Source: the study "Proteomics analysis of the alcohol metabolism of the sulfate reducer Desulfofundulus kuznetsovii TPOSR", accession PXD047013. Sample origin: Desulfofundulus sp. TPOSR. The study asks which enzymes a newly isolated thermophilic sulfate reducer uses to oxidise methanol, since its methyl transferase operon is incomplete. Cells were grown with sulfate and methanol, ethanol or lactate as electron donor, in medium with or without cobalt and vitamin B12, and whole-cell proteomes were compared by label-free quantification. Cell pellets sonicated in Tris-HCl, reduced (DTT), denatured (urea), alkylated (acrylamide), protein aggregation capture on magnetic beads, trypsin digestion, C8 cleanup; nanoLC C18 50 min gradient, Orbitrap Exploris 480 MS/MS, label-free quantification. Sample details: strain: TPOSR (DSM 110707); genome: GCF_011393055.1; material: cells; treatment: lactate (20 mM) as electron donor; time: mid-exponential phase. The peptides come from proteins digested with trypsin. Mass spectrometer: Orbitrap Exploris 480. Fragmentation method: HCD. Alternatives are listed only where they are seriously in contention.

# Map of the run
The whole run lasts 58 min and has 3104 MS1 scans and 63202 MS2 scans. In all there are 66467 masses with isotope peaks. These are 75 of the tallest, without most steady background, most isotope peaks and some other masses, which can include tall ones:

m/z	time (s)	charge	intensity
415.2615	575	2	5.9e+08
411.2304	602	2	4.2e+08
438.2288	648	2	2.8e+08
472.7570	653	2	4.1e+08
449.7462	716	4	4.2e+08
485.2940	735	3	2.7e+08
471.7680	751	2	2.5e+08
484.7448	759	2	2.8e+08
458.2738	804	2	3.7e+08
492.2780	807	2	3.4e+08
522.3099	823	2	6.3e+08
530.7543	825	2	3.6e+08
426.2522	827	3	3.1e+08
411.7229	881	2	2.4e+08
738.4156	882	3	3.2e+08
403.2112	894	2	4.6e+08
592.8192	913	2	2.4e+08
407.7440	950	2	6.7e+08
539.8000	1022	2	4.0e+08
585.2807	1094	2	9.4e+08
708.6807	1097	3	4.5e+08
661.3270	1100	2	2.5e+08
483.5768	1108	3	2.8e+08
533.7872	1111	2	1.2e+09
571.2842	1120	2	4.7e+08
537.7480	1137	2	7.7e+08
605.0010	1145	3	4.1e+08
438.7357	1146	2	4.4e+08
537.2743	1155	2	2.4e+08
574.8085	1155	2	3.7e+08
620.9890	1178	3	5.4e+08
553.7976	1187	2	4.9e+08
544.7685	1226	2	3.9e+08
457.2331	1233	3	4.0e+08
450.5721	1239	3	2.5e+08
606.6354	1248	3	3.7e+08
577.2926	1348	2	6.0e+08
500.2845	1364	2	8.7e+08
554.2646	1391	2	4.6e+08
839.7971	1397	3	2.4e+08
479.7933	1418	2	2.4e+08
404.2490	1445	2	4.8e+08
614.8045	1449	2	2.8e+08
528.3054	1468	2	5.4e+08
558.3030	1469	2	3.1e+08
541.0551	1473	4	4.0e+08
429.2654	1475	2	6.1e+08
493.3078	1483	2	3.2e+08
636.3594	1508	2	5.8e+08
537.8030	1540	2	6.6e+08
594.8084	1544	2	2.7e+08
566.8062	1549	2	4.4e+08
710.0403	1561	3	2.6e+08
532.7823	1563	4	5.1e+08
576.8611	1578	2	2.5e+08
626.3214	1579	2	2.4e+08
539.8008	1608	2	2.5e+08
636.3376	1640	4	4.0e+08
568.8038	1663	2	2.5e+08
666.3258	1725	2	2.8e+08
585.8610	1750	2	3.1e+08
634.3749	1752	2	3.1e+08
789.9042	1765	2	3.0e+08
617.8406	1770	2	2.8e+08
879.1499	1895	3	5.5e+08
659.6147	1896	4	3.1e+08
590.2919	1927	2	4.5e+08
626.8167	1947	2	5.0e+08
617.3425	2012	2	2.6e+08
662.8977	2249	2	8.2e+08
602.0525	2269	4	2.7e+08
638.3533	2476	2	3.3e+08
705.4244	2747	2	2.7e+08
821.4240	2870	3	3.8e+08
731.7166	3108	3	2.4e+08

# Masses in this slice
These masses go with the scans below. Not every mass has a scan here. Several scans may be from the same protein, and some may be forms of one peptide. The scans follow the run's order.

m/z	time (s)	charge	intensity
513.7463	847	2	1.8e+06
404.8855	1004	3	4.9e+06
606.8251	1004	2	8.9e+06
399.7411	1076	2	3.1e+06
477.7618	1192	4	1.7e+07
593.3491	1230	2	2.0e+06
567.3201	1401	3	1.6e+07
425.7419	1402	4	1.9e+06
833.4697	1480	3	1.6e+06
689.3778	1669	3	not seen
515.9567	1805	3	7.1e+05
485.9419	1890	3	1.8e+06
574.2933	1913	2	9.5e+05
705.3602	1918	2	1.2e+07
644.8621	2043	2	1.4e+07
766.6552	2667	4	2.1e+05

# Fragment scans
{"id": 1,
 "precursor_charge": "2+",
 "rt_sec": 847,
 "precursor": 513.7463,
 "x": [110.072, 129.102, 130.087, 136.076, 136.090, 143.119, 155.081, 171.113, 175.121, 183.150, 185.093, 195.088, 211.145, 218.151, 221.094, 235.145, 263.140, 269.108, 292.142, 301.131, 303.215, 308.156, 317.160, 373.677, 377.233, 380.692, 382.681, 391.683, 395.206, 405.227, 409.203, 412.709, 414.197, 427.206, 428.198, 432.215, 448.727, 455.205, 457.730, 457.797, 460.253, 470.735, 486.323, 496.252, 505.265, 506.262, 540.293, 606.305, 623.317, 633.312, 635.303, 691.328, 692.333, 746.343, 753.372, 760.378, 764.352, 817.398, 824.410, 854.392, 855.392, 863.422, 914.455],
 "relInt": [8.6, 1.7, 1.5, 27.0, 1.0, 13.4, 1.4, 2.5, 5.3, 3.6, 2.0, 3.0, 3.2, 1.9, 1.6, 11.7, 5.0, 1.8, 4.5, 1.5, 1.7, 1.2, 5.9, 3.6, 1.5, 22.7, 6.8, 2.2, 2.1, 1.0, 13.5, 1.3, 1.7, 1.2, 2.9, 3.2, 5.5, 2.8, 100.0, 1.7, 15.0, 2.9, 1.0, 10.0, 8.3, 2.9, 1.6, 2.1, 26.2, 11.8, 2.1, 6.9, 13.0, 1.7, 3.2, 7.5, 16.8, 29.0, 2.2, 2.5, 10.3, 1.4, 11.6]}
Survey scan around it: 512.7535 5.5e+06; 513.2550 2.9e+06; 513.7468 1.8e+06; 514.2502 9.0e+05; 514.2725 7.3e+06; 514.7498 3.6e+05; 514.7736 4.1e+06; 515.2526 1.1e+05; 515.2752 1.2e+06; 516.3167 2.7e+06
Peaks accounted for: 175.121 [y1 +R]; 395.206 [y3 +YG]; 496.252 [y4 +T]; 633.312 [y5 +H]; 317.160 [y5++]; 764.352 [y6 +M]; 382.681 [y6++]; 863.422 [y7 +V]; 432.215 [y7++]; 263.140 [b2 +YV]; 308.156 [y5-H2O++]; 746.343 [y6-H2O]; 373.677 [y6-H2O++]; 235.145 [a2]; 110.072 [H immonium]; 136.076 [Y immonium]
Sequence: YVMHTYGR, 0.99
Protein: a variant or close relative of Acetylornithine aminotransferase (argD, A0A1M6J1T1, Desulfofundulus thermosubterraneus)

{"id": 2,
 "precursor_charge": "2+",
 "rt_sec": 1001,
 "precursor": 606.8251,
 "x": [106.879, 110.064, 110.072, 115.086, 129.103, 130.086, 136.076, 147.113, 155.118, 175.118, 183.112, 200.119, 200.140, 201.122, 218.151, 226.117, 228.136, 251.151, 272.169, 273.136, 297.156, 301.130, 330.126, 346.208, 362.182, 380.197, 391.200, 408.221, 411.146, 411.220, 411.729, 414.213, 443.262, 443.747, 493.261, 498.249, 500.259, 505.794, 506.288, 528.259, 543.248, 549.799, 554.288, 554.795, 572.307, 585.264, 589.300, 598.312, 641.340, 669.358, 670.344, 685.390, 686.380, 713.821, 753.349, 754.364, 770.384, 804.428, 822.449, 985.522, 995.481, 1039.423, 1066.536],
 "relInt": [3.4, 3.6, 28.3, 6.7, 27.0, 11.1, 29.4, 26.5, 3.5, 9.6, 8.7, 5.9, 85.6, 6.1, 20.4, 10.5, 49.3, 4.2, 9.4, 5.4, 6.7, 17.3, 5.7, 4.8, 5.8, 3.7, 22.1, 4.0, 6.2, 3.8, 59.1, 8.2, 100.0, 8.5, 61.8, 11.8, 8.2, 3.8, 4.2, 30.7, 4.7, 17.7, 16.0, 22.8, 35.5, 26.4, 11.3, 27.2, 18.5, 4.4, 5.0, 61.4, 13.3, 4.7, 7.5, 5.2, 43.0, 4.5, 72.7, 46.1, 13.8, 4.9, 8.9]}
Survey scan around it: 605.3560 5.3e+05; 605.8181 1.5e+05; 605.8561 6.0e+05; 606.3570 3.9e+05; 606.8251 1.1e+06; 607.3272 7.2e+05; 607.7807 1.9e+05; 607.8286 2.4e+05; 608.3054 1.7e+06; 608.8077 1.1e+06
Peaks accounted for: 147.113 [y1 +K]; 218.151 [y2 +A]; 346.208 [y3 +Q]; 443.262 [y4 +P]; 572.307 [y5 +E]; 685.390 [y6 +I]; 822.449 [y7 +H]; 411.729 [y7++]; 985.522 [y8 +Y]; 493.261 [y8++]; 549.799 [y9++ +L]; 228.136 [b2 +NL]; 391.200 [b3 +Y]; 528.259 [b4 +H]; 641.340 [b5 +I]; 770.384 [b6 +E]; 498.249 [b8++ +PQ]; 1066.536 [b9 +A]; 129.103 [y1-H2O]; 130.086 [y1-NH3]; 201.122 [y2-NH3]; 554.288 [y5-H2O]; 804.428 [y7-H2O]; 753.349 [b6-NH3]; 200.140 [a2]; 598.312 [p-NH3++]; 226.117 [int. PQ]; 251.151 [int. HI]; 273.136 [int. YH-CO]; 297.156 [int. PQA]; 301.130 [int. YH]; 362.182 [int. HIE-H2O]; 380.197 [int. HIE]; 414.213 [int. LYH]; 110.072 [H immonium]; 136.076 [Y immonium]
Sequence: NLYHIEPQAK, 0.99
Protein: Acetylornithine aminotransferase (argD, A0A1M6J1T1, Desulfofundulus thermosubterraneus)

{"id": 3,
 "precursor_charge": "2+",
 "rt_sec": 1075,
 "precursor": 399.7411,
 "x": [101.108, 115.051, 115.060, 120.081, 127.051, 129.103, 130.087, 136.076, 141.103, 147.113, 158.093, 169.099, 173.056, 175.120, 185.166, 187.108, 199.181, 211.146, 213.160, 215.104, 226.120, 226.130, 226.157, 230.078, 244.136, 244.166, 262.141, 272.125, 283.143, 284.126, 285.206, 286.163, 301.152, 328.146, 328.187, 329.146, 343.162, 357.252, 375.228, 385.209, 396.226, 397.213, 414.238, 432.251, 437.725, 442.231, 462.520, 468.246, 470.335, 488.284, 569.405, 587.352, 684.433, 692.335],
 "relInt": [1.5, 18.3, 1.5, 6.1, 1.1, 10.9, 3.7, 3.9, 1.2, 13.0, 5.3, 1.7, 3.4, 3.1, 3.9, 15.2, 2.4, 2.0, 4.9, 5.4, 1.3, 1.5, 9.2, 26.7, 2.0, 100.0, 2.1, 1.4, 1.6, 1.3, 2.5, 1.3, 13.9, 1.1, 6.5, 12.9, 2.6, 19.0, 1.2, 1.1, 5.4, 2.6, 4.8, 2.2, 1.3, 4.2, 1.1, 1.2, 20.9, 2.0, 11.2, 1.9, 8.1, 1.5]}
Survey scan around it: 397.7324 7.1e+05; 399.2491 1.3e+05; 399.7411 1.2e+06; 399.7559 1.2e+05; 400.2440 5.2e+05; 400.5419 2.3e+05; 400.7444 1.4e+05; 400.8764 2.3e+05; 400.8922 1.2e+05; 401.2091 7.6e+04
Peaks accounted for: 147.113 [y1 +K]; 244.166 [y2 +P]; 357.252 [y3 +I]; 470.335 [y4 +I]; 569.405 [y5 +V]; 285.206 [y5++]; 684.433 [y6 +D]; 115.051 [b2 +GG]; 230.078 [b3 +D]; 329.146 [b4 +V]; 442.231 [b5 +I]; 129.103 [y1-H2O]; 130.087 [y1-NH3]; 226.157 [y2-H2O]; 301.152 [a4]; 414.238 [a5]; 173.056 [int. GD]; 185.166 [int. VI-CO]; 187.108 [int. DV-CO]; 211.146 [int. IP]; 213.160 [int. VI]; 215.104 [int. DV]; 272.125 [int. GDV]; 328.187 [int. DVI]; 385.209 [int. GDVI]; 101.108 [K immonium]
Sequence: GGDVIIPK, 0.99
Protein: DUF370 domain-containing protein (SAMN02745219_00790, A0A1M6D1N4, Desulfofundulus thermosubterraneus)

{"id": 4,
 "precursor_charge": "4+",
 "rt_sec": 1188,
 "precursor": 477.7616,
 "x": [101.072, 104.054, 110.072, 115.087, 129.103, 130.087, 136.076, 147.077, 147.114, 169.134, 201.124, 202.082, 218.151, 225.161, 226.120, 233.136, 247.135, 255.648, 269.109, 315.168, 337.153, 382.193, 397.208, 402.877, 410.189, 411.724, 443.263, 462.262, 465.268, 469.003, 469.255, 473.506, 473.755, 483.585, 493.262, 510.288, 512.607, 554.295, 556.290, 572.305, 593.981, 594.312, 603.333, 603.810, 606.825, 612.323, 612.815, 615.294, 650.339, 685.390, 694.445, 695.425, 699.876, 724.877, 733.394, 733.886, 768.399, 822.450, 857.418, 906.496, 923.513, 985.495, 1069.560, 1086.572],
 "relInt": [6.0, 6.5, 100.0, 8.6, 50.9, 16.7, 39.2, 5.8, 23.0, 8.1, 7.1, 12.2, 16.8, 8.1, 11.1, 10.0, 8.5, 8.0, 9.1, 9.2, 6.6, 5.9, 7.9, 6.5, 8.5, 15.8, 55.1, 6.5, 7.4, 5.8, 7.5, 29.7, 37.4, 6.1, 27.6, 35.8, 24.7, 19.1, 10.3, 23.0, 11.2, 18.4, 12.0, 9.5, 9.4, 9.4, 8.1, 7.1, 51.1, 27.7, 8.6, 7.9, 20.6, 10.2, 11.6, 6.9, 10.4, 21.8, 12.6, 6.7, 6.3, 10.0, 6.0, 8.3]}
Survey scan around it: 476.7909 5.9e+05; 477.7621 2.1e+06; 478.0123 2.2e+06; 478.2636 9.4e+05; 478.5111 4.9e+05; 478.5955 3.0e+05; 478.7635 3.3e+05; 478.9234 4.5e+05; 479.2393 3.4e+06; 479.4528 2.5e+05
Relative to scan 2, this peptide measures about 695.38 Da heavier. Shared peaks include that scan's y1, y2, y4, y5, y6, y7, y7++ and y8++. Moved by the same mass: scan 2's b2 to 923.513 (b8 here), b3 to 1086.572 (b9 here).
Peaks accounted for: 147.114 [y1 +K]; 218.151 [y2 +A]; 443.263 [y4 +PQ]; 572.305 [y5 +E]; 685.390 [y6 +I]; 822.450 [y7 +H]; 411.724 [y7++]; 493.262 [y8++ +Y]; 606.825 [y10++ +NL]; 650.339 [y11++ +S]; 699.876 [y12++ +V]; 768.399 [y13++ +H]; 512.607 [y13+++]; 556.290 [y14+++ +M]; 593.981 [y15+++ +L]; 510.288 [b4]; 255.648 [b4++]; 923.513 [b8]; 462.262 [b8++]; 1086.572 [b9 +Y]; 612.323 [b10++ +H]; 733.394 [b12++ +IE]; 129.103 [y1-H2O]; 130.087 [y1-NH3]; 201.124 [y2-NH3]; 554.295 [y5-H2O]; 225.161 [b2-NH3]; 247.135 [b4-NH3++]; 397.208 [b7-NH3++]; 906.496 [b8-NH3]; 1069.560 [b9-NH3]; 603.810 [b10-NH3++]; 724.877 [b12-NH3++]; 473.506 [p-NH3++++]; 202.082 [int. SN]; 226.120 [int. PQ]; 269.109 [int. MH]; 315.168 [int. SNL]; 382.193 [int. LMH]; 101.072 [Q immonium]; 104.054 [M immonium]; 110.072 [H immonium]; 136.076 [Y immonium]; 473.755 [p-NH3++++ iso1]; 594.312 [y15+++ iso1]
Sequence: KLMHVSNLYHIEPQAK, 0.99
Protein: Acetylornithine aminotransferase (argD, A0A1M6J1T1, Desulfofundulus thermosubterraneus)

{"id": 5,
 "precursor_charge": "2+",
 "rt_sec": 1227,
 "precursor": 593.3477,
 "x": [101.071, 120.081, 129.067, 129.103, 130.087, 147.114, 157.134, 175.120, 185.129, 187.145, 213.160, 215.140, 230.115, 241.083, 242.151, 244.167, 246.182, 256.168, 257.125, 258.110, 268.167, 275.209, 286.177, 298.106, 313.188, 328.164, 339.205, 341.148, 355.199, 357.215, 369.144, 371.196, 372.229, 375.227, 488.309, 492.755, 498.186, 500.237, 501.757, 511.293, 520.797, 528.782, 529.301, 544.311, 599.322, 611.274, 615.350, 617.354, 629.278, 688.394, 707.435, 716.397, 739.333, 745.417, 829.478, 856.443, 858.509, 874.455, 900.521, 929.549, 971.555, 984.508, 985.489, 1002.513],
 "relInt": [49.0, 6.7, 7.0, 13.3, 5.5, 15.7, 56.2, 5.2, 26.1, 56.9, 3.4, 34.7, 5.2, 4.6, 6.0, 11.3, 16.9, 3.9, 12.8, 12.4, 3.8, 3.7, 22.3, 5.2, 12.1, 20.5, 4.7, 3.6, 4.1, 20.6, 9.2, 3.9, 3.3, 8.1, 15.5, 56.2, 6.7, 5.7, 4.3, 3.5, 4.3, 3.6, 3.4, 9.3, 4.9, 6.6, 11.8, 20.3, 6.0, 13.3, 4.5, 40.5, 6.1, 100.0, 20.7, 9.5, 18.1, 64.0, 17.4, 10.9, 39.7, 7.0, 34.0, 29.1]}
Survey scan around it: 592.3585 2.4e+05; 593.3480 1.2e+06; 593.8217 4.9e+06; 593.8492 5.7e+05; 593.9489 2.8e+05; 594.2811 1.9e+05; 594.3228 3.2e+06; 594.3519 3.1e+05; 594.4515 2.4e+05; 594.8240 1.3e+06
Peaks accounted for: 147.114 [y1 +K]; 244.167 [y2 +P]; 372.229 [y3 +Q]; 544.311 [y5 +TA]; 615.350 [y6 +A]; 716.397 [y7 +T]; 829.478 [y8 +I]; 900.521 [y9 +A]; 971.555 [y10 +A]; 215.140 [b2 +TL]; 286.177 [b3 +A]; 357.215 [b4 +A]; 129.103 [y1-H2O]; 130.087 [y1-NH3]; 355.199 [y3-NH3]; 268.167 [b3-H2O]; 339.205 [b4-H2O]; 187.145 [a2]; 256.168 [int. LAA]; 101.071 [Q immonium]
Sequence: TLAAITATAQPK, 0.99
Protein: Acetylornithine aminotransferase (argD, A0A1M6J1T1, Desulfofundulus thermosubterraneus)

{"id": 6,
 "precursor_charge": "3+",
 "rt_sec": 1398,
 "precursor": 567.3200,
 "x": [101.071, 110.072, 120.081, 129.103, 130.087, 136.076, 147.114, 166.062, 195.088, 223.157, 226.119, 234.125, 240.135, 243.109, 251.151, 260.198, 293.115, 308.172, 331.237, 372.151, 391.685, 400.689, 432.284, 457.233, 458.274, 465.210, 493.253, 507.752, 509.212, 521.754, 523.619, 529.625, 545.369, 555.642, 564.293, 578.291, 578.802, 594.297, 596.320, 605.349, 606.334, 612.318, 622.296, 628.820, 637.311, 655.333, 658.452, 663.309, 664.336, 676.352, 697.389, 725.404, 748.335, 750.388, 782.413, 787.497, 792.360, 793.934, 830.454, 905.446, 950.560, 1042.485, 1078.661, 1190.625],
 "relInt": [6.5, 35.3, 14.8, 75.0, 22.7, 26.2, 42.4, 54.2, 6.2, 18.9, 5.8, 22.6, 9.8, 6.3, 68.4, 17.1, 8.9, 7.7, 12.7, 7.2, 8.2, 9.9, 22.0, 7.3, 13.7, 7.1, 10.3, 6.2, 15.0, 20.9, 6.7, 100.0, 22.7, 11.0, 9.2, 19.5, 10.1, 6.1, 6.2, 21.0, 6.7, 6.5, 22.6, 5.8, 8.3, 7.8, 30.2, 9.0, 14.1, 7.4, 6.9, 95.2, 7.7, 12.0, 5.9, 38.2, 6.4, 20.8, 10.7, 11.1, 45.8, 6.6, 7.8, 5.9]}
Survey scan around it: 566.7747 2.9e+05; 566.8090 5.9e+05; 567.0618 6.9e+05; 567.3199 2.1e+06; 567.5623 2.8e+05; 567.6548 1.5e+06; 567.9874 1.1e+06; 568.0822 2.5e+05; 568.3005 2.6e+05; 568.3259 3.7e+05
Peaks accounted for: 147.114 [y1 +K]; 260.198 [y2 +L]; 331.237 [y3 +A]; 432.284 [y4 +T]; 545.369 [y5 +I]; 658.452 [y6 +I]; 787.497 [y7 +E]; 950.560 [y8 +Y]; 1078.661 [y9 +K]; 725.404 [y13++]; 793.934 [y14++ +H]; 529.625 [y14+++]; 251.151 [b2 +IH]; 308.172 [b3 +G]; 493.253 [b5 +GQ]; 622.296 [b6 +E]; 750.388 [b7 +K]; 457.233 [b8++ +Y]; 521.754 [b9++ +E]; 578.291 [b10++ +I]; 129.103 [y1-H2O]; 130.087 [y1-NH3]; 676.352 [b12-H2O++]; 223.157 [a2]; 195.088 [int. HG]; 243.109 [int. GGQ]; 293.115 [int. YE]; 372.151 [int. GGQE]; 101.071 [Q immonium]; 110.072 [H immonium]; 136.076 [Y immonium]
Sequence: IHGGQEKYEIITALK, 0.99
Protein: Acetylornithine aminotransferase (argD, A0A1M6J1T1, Desulfofundulus thermosubterraneus)

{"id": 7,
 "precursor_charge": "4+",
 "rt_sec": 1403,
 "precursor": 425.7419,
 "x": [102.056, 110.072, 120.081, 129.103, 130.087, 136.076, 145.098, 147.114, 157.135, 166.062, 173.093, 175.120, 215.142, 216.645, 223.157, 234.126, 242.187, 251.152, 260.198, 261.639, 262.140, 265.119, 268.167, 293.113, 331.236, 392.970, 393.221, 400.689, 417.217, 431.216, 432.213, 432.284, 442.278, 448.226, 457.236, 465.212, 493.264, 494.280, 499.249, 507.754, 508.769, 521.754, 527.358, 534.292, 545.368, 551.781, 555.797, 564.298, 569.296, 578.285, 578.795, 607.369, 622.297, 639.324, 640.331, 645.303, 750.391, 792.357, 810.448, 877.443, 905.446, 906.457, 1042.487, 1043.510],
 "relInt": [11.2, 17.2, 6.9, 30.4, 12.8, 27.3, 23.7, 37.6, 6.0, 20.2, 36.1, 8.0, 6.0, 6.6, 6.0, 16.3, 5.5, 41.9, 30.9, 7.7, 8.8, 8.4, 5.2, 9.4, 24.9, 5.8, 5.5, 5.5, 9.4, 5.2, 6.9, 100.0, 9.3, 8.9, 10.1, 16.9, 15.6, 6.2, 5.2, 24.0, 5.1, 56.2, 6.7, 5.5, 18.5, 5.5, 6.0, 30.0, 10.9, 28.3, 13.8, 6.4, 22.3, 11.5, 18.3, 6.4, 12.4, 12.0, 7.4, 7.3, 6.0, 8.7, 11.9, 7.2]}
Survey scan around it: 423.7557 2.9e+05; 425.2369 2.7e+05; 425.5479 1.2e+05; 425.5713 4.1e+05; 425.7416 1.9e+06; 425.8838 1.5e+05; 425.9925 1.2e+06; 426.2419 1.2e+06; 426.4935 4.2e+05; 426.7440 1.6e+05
The same neutral mass as scan 6, in a different charge state and at about the same time. Shared peaks include scan 6's b7, b8++, b9++, y1, y2, y3, y4 and y5.
Peaks accounted for: 147.114 [y1 +K]; 260.198 [y2 +L]; 331.236 [y3 +A]; 432.284 [y4 +T]; 216.645 [y4++]; 545.368 [y5 +I]; 251.152 [b2 +IH]; 622.297 [b6]; 750.391 [b7 +K]; 457.236 [b8++ +Y]; 521.754 [b9++ +E]; 129.103 [y1-H2O]; 130.087 [y1-NH3]; 242.187 [y2-H2O]; 527.358 [y5-H2O]; 448.226 [b8-H2O++]; 569.296 [b10-H2O++]; 223.157 [a2]; 145.098 [int. TA-CO]; 173.093 [int. TA]; 215.142 [int. IT]; 265.119 [int. YE-CO]; 293.113 [int. YE]; 534.292 [int. KYEI]; 102.056 [E immonium]; 110.072 [H immonium]; 136.076 [Y immonium]
Sequence: IHGGQEKYEIITALK, 0.99
Protein: Acetylornithine aminotransferase (argD, A0A1M6J1T1, Desulfofundulus thermosubterraneus)

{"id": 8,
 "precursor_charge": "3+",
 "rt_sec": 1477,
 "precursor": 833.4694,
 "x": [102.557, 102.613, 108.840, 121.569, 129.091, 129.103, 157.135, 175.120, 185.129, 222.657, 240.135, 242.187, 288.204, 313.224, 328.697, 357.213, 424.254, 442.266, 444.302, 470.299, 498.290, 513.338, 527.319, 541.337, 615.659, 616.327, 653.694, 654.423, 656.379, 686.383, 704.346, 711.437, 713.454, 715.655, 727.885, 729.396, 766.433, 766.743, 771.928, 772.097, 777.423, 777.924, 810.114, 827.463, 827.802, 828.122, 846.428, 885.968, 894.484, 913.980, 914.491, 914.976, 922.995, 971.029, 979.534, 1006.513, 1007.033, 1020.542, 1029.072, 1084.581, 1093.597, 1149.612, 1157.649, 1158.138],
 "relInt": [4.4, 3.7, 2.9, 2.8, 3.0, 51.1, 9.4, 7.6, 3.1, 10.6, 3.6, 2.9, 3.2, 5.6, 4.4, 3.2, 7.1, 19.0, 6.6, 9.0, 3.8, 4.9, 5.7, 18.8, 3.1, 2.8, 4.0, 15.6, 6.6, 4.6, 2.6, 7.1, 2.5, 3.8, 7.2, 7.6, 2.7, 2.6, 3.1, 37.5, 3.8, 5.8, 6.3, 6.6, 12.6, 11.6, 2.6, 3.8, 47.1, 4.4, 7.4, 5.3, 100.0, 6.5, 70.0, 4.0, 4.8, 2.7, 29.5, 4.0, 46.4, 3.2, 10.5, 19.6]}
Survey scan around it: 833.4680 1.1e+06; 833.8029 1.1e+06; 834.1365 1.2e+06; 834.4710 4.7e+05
Peaks accounted for: 175.120 [y1 +R]; 288.204 [y2 +L]; 444.302 [y3 +R]; 222.657 [y3++]; 656.379 [y5 +PD]; 328.697 [y5++]; 885.968 [y16++]; 914.491 [y17++ +G]; 971.029 [y18++ +L]; 1020.542 [y19++ +V]; 1157.649 [b11]; 766.433 [b8-H2O]; 827.463 [p-NH3+++]; 827.802 [p-NH3+++ iso1]
Sequence: SLKEVLGGHVHQAGSLVEPDRLR as its M+1 isotope, 0.70
Protein: a variant or close relative of Alanine--tRNA ligase (alaS, A0A1M6ID53, Desulfofundulus thermosubterraneus), if the peptide is right

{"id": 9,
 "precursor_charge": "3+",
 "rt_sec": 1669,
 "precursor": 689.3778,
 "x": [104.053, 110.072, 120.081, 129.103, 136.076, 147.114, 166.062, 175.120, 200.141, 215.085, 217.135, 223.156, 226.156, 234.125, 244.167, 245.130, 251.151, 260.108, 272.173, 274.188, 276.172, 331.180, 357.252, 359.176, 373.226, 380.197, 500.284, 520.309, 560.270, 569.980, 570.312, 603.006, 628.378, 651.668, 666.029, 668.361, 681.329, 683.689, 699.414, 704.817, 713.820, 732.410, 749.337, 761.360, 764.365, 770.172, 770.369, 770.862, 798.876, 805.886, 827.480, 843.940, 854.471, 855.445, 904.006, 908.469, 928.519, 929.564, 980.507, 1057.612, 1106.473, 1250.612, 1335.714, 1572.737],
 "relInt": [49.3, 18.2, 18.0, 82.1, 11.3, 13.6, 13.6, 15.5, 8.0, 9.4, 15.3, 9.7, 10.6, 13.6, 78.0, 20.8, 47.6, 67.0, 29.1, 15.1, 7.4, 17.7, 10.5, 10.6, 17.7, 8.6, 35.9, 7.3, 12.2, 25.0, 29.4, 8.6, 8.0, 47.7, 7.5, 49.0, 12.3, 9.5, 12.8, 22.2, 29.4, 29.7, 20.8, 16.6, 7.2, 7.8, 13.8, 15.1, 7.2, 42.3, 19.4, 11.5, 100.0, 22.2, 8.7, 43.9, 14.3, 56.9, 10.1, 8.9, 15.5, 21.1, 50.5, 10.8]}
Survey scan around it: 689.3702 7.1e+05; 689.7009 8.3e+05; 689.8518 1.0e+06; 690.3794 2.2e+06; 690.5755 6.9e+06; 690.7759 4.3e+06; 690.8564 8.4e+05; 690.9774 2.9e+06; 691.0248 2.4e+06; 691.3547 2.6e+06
Peaks accounted for: 175.120 [y1 +R]; 274.188 [y2 +V]; 500.284 [y4 +PE]; 628.378 [y5 +K]; 699.414 [y6 +A]; 827.480 [y8 +GA]; 928.519 [y9 +T]; 1335.714 [y12 +PYF]; 668.361 [y12++]; 732.410 [y13++ +K]; 854.471 [y15++ +PF]; 904.006 [y16++ +V]; 603.006 [y16+++]; 260.108 [b3 +AGM]; 359.176 [b4 +V]; 331.180 [a4]; 683.689 [p-NH3+++]; 373.226 [int. PFK]; 104.053 [M immonium]; 120.081 [F immonium]; 136.076 [Y immonium]
Sequence: AGMVPFKPYFTGAAKPEVR, 0.90
Protein: Alanine--tRNA ligase (alaS, A0A1M6ID53, Desulfofundulus thermosubterraneus)

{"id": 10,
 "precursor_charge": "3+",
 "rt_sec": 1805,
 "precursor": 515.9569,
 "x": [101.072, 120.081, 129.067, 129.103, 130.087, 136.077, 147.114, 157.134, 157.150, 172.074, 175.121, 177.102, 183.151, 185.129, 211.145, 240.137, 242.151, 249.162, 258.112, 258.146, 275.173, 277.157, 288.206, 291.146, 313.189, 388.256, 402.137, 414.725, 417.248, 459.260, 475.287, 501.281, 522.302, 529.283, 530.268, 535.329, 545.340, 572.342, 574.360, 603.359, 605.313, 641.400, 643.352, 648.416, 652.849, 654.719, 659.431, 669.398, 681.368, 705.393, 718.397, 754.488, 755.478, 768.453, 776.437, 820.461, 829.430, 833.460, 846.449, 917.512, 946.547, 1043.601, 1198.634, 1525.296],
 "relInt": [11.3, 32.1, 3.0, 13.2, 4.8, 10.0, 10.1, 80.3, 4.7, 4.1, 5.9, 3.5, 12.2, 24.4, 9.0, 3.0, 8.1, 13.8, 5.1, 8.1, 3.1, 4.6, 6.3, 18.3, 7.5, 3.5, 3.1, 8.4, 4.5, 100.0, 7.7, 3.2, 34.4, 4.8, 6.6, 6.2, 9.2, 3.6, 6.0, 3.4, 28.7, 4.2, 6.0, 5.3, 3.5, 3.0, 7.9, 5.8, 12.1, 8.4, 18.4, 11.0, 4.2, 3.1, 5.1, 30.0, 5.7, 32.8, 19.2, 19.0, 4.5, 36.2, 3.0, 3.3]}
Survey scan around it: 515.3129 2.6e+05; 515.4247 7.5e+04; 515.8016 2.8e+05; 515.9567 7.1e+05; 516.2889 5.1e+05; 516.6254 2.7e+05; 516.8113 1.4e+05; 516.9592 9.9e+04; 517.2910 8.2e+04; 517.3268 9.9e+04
Peaks accounted for: 147.114 [y1 +K]; 475.287 [y4 +AKE]; 574.360 [y5 +V]; 705.393 [y6 +M]; 776.437 [y7 +A]; 833.460 [y8 +G]; 946.547 [y9 +I]; 1043.601 [y10 +P]; 522.302 [y10++]; 681.368 [y14++]; 185.129 [b2 +AL]; 242.151 [b3 +G]; 129.103 [y1-H2O]; 130.087 [y1-NH3]; 258.146 [y2-H2O]; 157.134 [a2]; 101.072 [int. GA-CO]; 129.067 [int. GA]; 172.074 [int. GGG]; 183.151 [int. PI-CO]; 211.145 [int. PI]; 120.081 [F immonium]
Sequence: ALGGGFPIGAMVAKEK, 0.99
Protein: Acetylornithine aminotransferase (argD, A0A1M6J1T1, Desulfofundulus thermosubterraneus)
Probably co-isolated: AIQLGMELR/2 at m/z 515.79, with 175.121 [y1]; 288.206 [y2]; 313.189 [b3]; 417.248 [y3]; 605.313 [y5]; 718.397 [y6]; 846.449 [y7]

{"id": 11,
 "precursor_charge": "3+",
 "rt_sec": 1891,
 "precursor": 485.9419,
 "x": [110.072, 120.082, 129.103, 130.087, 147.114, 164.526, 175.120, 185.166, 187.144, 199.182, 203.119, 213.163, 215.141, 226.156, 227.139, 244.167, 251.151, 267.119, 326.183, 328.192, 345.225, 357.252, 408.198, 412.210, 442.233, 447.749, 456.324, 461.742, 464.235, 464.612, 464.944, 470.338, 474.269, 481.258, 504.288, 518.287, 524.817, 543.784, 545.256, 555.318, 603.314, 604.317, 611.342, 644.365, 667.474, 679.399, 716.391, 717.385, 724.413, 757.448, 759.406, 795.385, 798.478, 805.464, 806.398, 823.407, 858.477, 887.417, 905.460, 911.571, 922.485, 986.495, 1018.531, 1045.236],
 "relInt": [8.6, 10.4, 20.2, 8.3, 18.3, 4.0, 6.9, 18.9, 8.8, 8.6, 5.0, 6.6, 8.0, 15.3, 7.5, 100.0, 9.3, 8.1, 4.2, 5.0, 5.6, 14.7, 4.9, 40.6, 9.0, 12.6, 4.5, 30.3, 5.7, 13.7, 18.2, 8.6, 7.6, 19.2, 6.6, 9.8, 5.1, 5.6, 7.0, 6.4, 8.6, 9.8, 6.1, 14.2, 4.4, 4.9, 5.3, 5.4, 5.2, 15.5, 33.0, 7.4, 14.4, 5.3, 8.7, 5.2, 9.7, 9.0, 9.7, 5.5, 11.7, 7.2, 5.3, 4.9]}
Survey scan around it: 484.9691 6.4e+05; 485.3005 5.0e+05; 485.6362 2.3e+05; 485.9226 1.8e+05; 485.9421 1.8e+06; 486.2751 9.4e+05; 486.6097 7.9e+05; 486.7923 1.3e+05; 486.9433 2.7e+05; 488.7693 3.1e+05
Against scan 3, this peptide measures about 657.34 Da heavier. Shared peaks include scan 3's y1, y2, y3 and y4. Shifted by that mass: that scan's b3 to 887.417 (b8 here), b4 to 986.495 (b9 here).
Peaks accounted for: 147.114 [y1 +K]; 244.167 [y2 +P]; 357.252 [y3 +I]; 470.338 [y4 +I]; 798.478 [y8]; 911.571 [y9 +L]; 524.817 [y10++ +H]; 408.198 [b3 +M[Oxidation]FL]; 545.256 [b4 +H]; 887.417 [b8]; 986.495 [b9 +V]; 129.103 [y1-H2O]; 130.087 [y1-NH3]; 226.156 [y2-H2O]; 227.139 [y2-NH3]; 481.258 [b4-CH4SO]; 922.485 [b9-CH4SO]; 267.119 [a2]; 464.612 [p-CH4SO+++]; 110.072 [H immonium]; 120.082 [F immonium]; 464.944 [p-CH4SO+++ iso1]
Sequence: M[Oxidation]FLHLGGDVIIPK, 0.99
Protein: DUF370 domain-containing protein (SAMN02745219_00790, A0A1M6D1N4, Desulfofundulus thermosubterraneus)

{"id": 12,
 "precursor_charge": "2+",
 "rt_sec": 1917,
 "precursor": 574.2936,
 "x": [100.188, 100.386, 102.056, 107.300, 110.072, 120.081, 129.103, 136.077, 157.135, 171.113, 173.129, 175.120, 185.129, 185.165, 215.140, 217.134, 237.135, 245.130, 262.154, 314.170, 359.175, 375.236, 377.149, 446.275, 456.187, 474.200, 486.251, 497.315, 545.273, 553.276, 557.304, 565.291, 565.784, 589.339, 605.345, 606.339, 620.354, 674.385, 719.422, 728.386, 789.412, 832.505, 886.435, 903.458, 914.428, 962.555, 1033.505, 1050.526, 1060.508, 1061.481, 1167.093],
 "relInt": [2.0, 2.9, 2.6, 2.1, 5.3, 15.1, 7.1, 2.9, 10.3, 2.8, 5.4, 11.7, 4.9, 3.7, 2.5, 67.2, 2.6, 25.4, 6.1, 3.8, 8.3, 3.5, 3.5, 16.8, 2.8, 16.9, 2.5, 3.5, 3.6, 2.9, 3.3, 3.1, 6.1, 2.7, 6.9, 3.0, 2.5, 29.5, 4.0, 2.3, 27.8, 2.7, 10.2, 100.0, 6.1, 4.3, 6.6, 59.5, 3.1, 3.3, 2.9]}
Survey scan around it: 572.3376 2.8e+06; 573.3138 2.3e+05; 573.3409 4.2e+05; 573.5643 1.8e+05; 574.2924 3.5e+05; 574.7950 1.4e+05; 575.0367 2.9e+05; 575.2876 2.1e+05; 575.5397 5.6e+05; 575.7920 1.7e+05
Peaks accounted for: 175.120 [y1 +R]; 262.154 [y2 +S]; 375.236 [y3 +L]; 446.275 [y4 +A]; 674.385 [y6 +VE]; 789.412 [y7 +D]; 903.458 [y8 +N]; 1050.526 [y9 +F]; 245.130 [b2 +PF]; 359.175 [b3 +N]; 474.200 [b4 +D]; 886.435 [b8]; 557.304 [y5-H2O]; 1033.505 [y9-NH3]; 456.187 [b4-H2O]; 217.134 [a2]; 565.291 [p-H2O++]; 565.784 [p-NH3++]; 157.135 [int. AL-CO]; 185.129 [int. AL]; 314.170 [int. EAL]; 377.149 [int. FND]; 102.056 [E immonium]; 120.081 [F immonium]
Sequence: PFNDVEALSR, 0.99
Protein: Acetylornithine aminotransferase (argD, A0A1M6J1T1, Desulfofundulus thermosubterraneus)

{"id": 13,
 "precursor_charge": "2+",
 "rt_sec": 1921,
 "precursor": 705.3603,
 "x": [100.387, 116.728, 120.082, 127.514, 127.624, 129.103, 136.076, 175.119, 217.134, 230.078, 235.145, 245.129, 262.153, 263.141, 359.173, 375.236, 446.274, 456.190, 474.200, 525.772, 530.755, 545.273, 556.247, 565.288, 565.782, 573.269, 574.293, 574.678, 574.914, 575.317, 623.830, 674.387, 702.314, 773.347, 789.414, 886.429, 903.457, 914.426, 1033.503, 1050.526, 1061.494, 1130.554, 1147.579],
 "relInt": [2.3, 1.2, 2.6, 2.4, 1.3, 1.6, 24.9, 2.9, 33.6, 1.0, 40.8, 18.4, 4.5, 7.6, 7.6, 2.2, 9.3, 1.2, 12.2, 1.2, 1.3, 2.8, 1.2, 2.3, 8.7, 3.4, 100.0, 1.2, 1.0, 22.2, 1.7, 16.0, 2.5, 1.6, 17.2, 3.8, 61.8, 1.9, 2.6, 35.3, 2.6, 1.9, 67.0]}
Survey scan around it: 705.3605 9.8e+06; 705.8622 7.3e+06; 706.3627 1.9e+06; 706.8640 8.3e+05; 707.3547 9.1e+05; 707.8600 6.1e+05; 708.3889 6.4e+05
Compared with scan 12, the neutral mass is about 262.13 Da heavier. Shared peaks include scan 12's y1, y2, y3, y4, y6, y7, y8 and y9.
Peaks accounted for: 175.119 [y1 +R]; 262.153 [y2 +S]; 375.236 [y3 +L]; 446.274 [y4 +A]; 575.317 [y5 +E]; 674.387 [y6 +V]; 789.414 [y7 +D]; 903.457 [y8 +N]; 1050.526 [y9 +F]; 1147.579 [y10 +P]; 574.293 [y10++]; 623.830 [y11++ +V]; 263.141 [b2 +YV]; 886.429 [y8-NH3]; 1033.503 [y9-NH3]; 565.288 [y10-H2O++]; 565.782 [y10-NH3++]; 245.129 [b2-H2O]; 1130.554 [b10-H2O]; 235.145 [a2]; 230.078 [int. ND]; 359.173 [int. PFN]; 474.200 [int. PFND]; 573.269 [int. PFNDV]; 702.314 [int. PFNDVE]; 120.082 [F immonium]; 136.076 [Y immonium]
Sequence: YVPFNDVEALSR, 0.99
Protein: Acetylornithine aminotransferase (argD, A0A1M6J1T1, Desulfofundulus thermosubterraneus)

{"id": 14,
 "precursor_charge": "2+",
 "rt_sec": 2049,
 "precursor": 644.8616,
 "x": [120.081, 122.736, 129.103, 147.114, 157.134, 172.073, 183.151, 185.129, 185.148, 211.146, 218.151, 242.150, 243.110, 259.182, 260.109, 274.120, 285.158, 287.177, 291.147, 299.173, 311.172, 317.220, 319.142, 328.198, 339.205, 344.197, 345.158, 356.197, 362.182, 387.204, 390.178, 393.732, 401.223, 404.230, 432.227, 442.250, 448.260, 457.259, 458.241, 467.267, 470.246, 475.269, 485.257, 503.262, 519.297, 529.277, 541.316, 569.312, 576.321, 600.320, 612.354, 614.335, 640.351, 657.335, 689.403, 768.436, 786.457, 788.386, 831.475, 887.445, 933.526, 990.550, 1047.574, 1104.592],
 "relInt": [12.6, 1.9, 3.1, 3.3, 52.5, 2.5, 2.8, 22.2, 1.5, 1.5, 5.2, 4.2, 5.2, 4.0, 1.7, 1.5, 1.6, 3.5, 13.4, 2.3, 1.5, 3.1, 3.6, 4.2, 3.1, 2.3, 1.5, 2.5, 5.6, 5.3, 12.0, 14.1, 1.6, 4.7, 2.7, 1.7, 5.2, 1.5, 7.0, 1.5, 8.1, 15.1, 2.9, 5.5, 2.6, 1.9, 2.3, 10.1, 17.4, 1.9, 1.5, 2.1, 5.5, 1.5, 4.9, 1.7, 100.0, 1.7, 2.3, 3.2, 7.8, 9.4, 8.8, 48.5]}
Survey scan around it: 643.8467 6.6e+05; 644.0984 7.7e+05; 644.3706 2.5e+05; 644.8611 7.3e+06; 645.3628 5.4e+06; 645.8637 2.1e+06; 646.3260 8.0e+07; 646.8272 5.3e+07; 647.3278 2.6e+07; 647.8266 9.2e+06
Compared with scan 10, this peptide measures about 257.14 Da lighter. The peaks in common include scan 10's b2, b3 and y1. Shifted by that mass: that scan's y4 to 218.151 (y2 here), y5 to 317.220 (y3 here), y6 to 448.260 (y4 here), y7 to 519.297 (y5 here), y8 to 576.321 (y6 here).
Peaks accounted for: 147.114 [y1 +K]; 218.151 [y2 +A]; 317.220 [y3 +V]; 448.260 [y4 +M]; 519.297 [y5 +A]; 576.321 [y6 +G]; 689.403 [y7 +I]; 786.457 [y8 +P]; 393.732 [y8++]; 933.526 [y9 +F]; 467.267 [y9++]; 990.550 [y10 +G]; 1047.574 [y11 +G]; 1104.592 [y12 +G]; 185.129 [b2 +AL]; 242.150 [b3 +G]; 299.173 [b4 +G]; 356.197 [b5 +G]; 503.262 [b6 +F]; 600.320 [b7 +P]; 129.103 [y1-H2O]; 485.257 [b6-H2O]; 157.134 [a2]; 328.198 [a5]; 475.269 [a6]; 172.073 [int. GGG]; 183.151 [int. PI-CO]; 211.146 [int. PI]; 260.109 [int. GAM]; 285.158 [int. LGGG]; 319.142 [int. GGGF]; 339.205 [int. PIGA]; 470.246 [int. PIGAM]; 569.312 [int. PIGAMV]; 120.081 [F immonium]
Sequence: ALGGGFPIGAMVAK, 0.99
Protein: Acetylornithine aminotransferase (argD, A0A1M6J1T1, Desulfofundulus thermosubterraneus)

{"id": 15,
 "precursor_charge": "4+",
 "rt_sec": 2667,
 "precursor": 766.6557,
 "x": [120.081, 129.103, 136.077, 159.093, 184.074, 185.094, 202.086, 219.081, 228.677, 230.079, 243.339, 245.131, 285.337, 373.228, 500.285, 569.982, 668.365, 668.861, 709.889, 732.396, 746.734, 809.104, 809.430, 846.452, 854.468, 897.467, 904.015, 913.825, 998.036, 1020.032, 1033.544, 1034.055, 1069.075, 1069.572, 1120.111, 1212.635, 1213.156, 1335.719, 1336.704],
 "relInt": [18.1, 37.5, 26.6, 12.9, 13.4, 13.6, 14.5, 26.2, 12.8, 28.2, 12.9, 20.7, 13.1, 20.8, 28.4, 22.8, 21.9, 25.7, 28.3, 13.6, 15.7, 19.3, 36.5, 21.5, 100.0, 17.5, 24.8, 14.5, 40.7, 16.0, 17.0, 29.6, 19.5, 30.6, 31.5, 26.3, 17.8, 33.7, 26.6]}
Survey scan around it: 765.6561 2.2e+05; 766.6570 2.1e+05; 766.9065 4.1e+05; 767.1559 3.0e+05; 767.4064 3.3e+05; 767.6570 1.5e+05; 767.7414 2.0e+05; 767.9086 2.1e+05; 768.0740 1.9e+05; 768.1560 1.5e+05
Against scan 9, the neutral mass is about 997.48 Da heavier. The peaks in common include that scan's y4, y12, y12++, y15++ and y16++.
Peaks accounted for: 500.285 [y4]; 1335.719 [y12]; 668.365 [y12++]; 854.468 [y15++ +PFK]; 569.982 [y15+++]; 904.015 [y16++ +V]; 998.036 [y18++ +GM]; 1033.544 [y19++ +A]; 1069.075 [y20++ +A]; 746.734 [y21+++ +T]; 1212.635 [y22++ +W]; 846.452 [y23+++ +L]; 230.079 [b2 +ND]; 202.086 [a2]; 185.094 [int. PS]; 245.131 [int. PF]; 373.228 [int. PFK]; 120.081 [F immonium]; 136.077 [Y immonium]; 159.093 [W immonium]; 668.861 [y12++ iso1]; 1034.055 [y19++ iso1]; 1069.572 [y20++ iso1]
Sequence: NDPSLLWTAAGMVPFKPYFTGAAKPEVR, 0.90
Protein: Alanine--tRNA ligase (alaS, A0A1M6ID53, Desulfofundulus thermosubterraneus)

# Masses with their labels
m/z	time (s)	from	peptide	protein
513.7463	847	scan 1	YVMHTYGR	a variant or close relative of argD
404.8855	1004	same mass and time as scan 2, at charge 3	NLYHIEPQAK	argD
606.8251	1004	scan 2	NLYHIEPQAK	argD
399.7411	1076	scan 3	GGDVIIPK	DUF370 domain-containing protein (A0A1M6D1N4)
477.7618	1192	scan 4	KLMHVSNLYHIEPQAK	argD
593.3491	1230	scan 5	TLAAITATAQPK	argD
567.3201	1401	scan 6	IHGGQEKYEIITALK	argD
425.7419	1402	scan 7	IHGGQEKYEIITALK	argD
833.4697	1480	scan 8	SLKEVLGGHVHQAGSLVEPDRLR as its M+1 isotope (uncertain)	a variant or close relative of alaS, if the peptide is right
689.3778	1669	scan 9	AGMVPFKPYFTGAAKPEVR	alaS
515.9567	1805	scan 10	ALGGGFPIGAMVAKEK	argD
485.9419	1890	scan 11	M[Oxidation]FLHLGGDVIIPK	DUF370 domain-containing protein (A0A1M6D1N4)
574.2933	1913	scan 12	PFNDVEALSR	argD
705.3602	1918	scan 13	YVPFNDVEALSR	argD
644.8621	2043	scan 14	ALGGGFPIGAMVAK	argD
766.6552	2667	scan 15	NDPSLLWTAAGMVPFKPYFTGAAKPEVR	alaS

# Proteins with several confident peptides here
- Scans 1, 2, 4, 5, 6, 7, 10, 12, 13 and 14: 9 peptides of Acetylornithine aminotransferase (argD, A0A1M6J1T1, Desulfofundulus thermosubterraneus) or of its close relatives.
- Scans 3 and 11: 2 peptides of DUF370 domain-containing protein (SAMN02745219_00790, A0A1M6D1N4, Desulfofundulus thermosubterraneus). These scans cover residues 1-13 of its 84 residues.
- Scans 9 and 15: 2 peptides of Alanine--tRNA ligase (alaS, A0A1M6ID53, Desulfofundulus thermosubterraneus). These scans cover residues 31-58 of its 878 residues. Scan 8 may belong here too.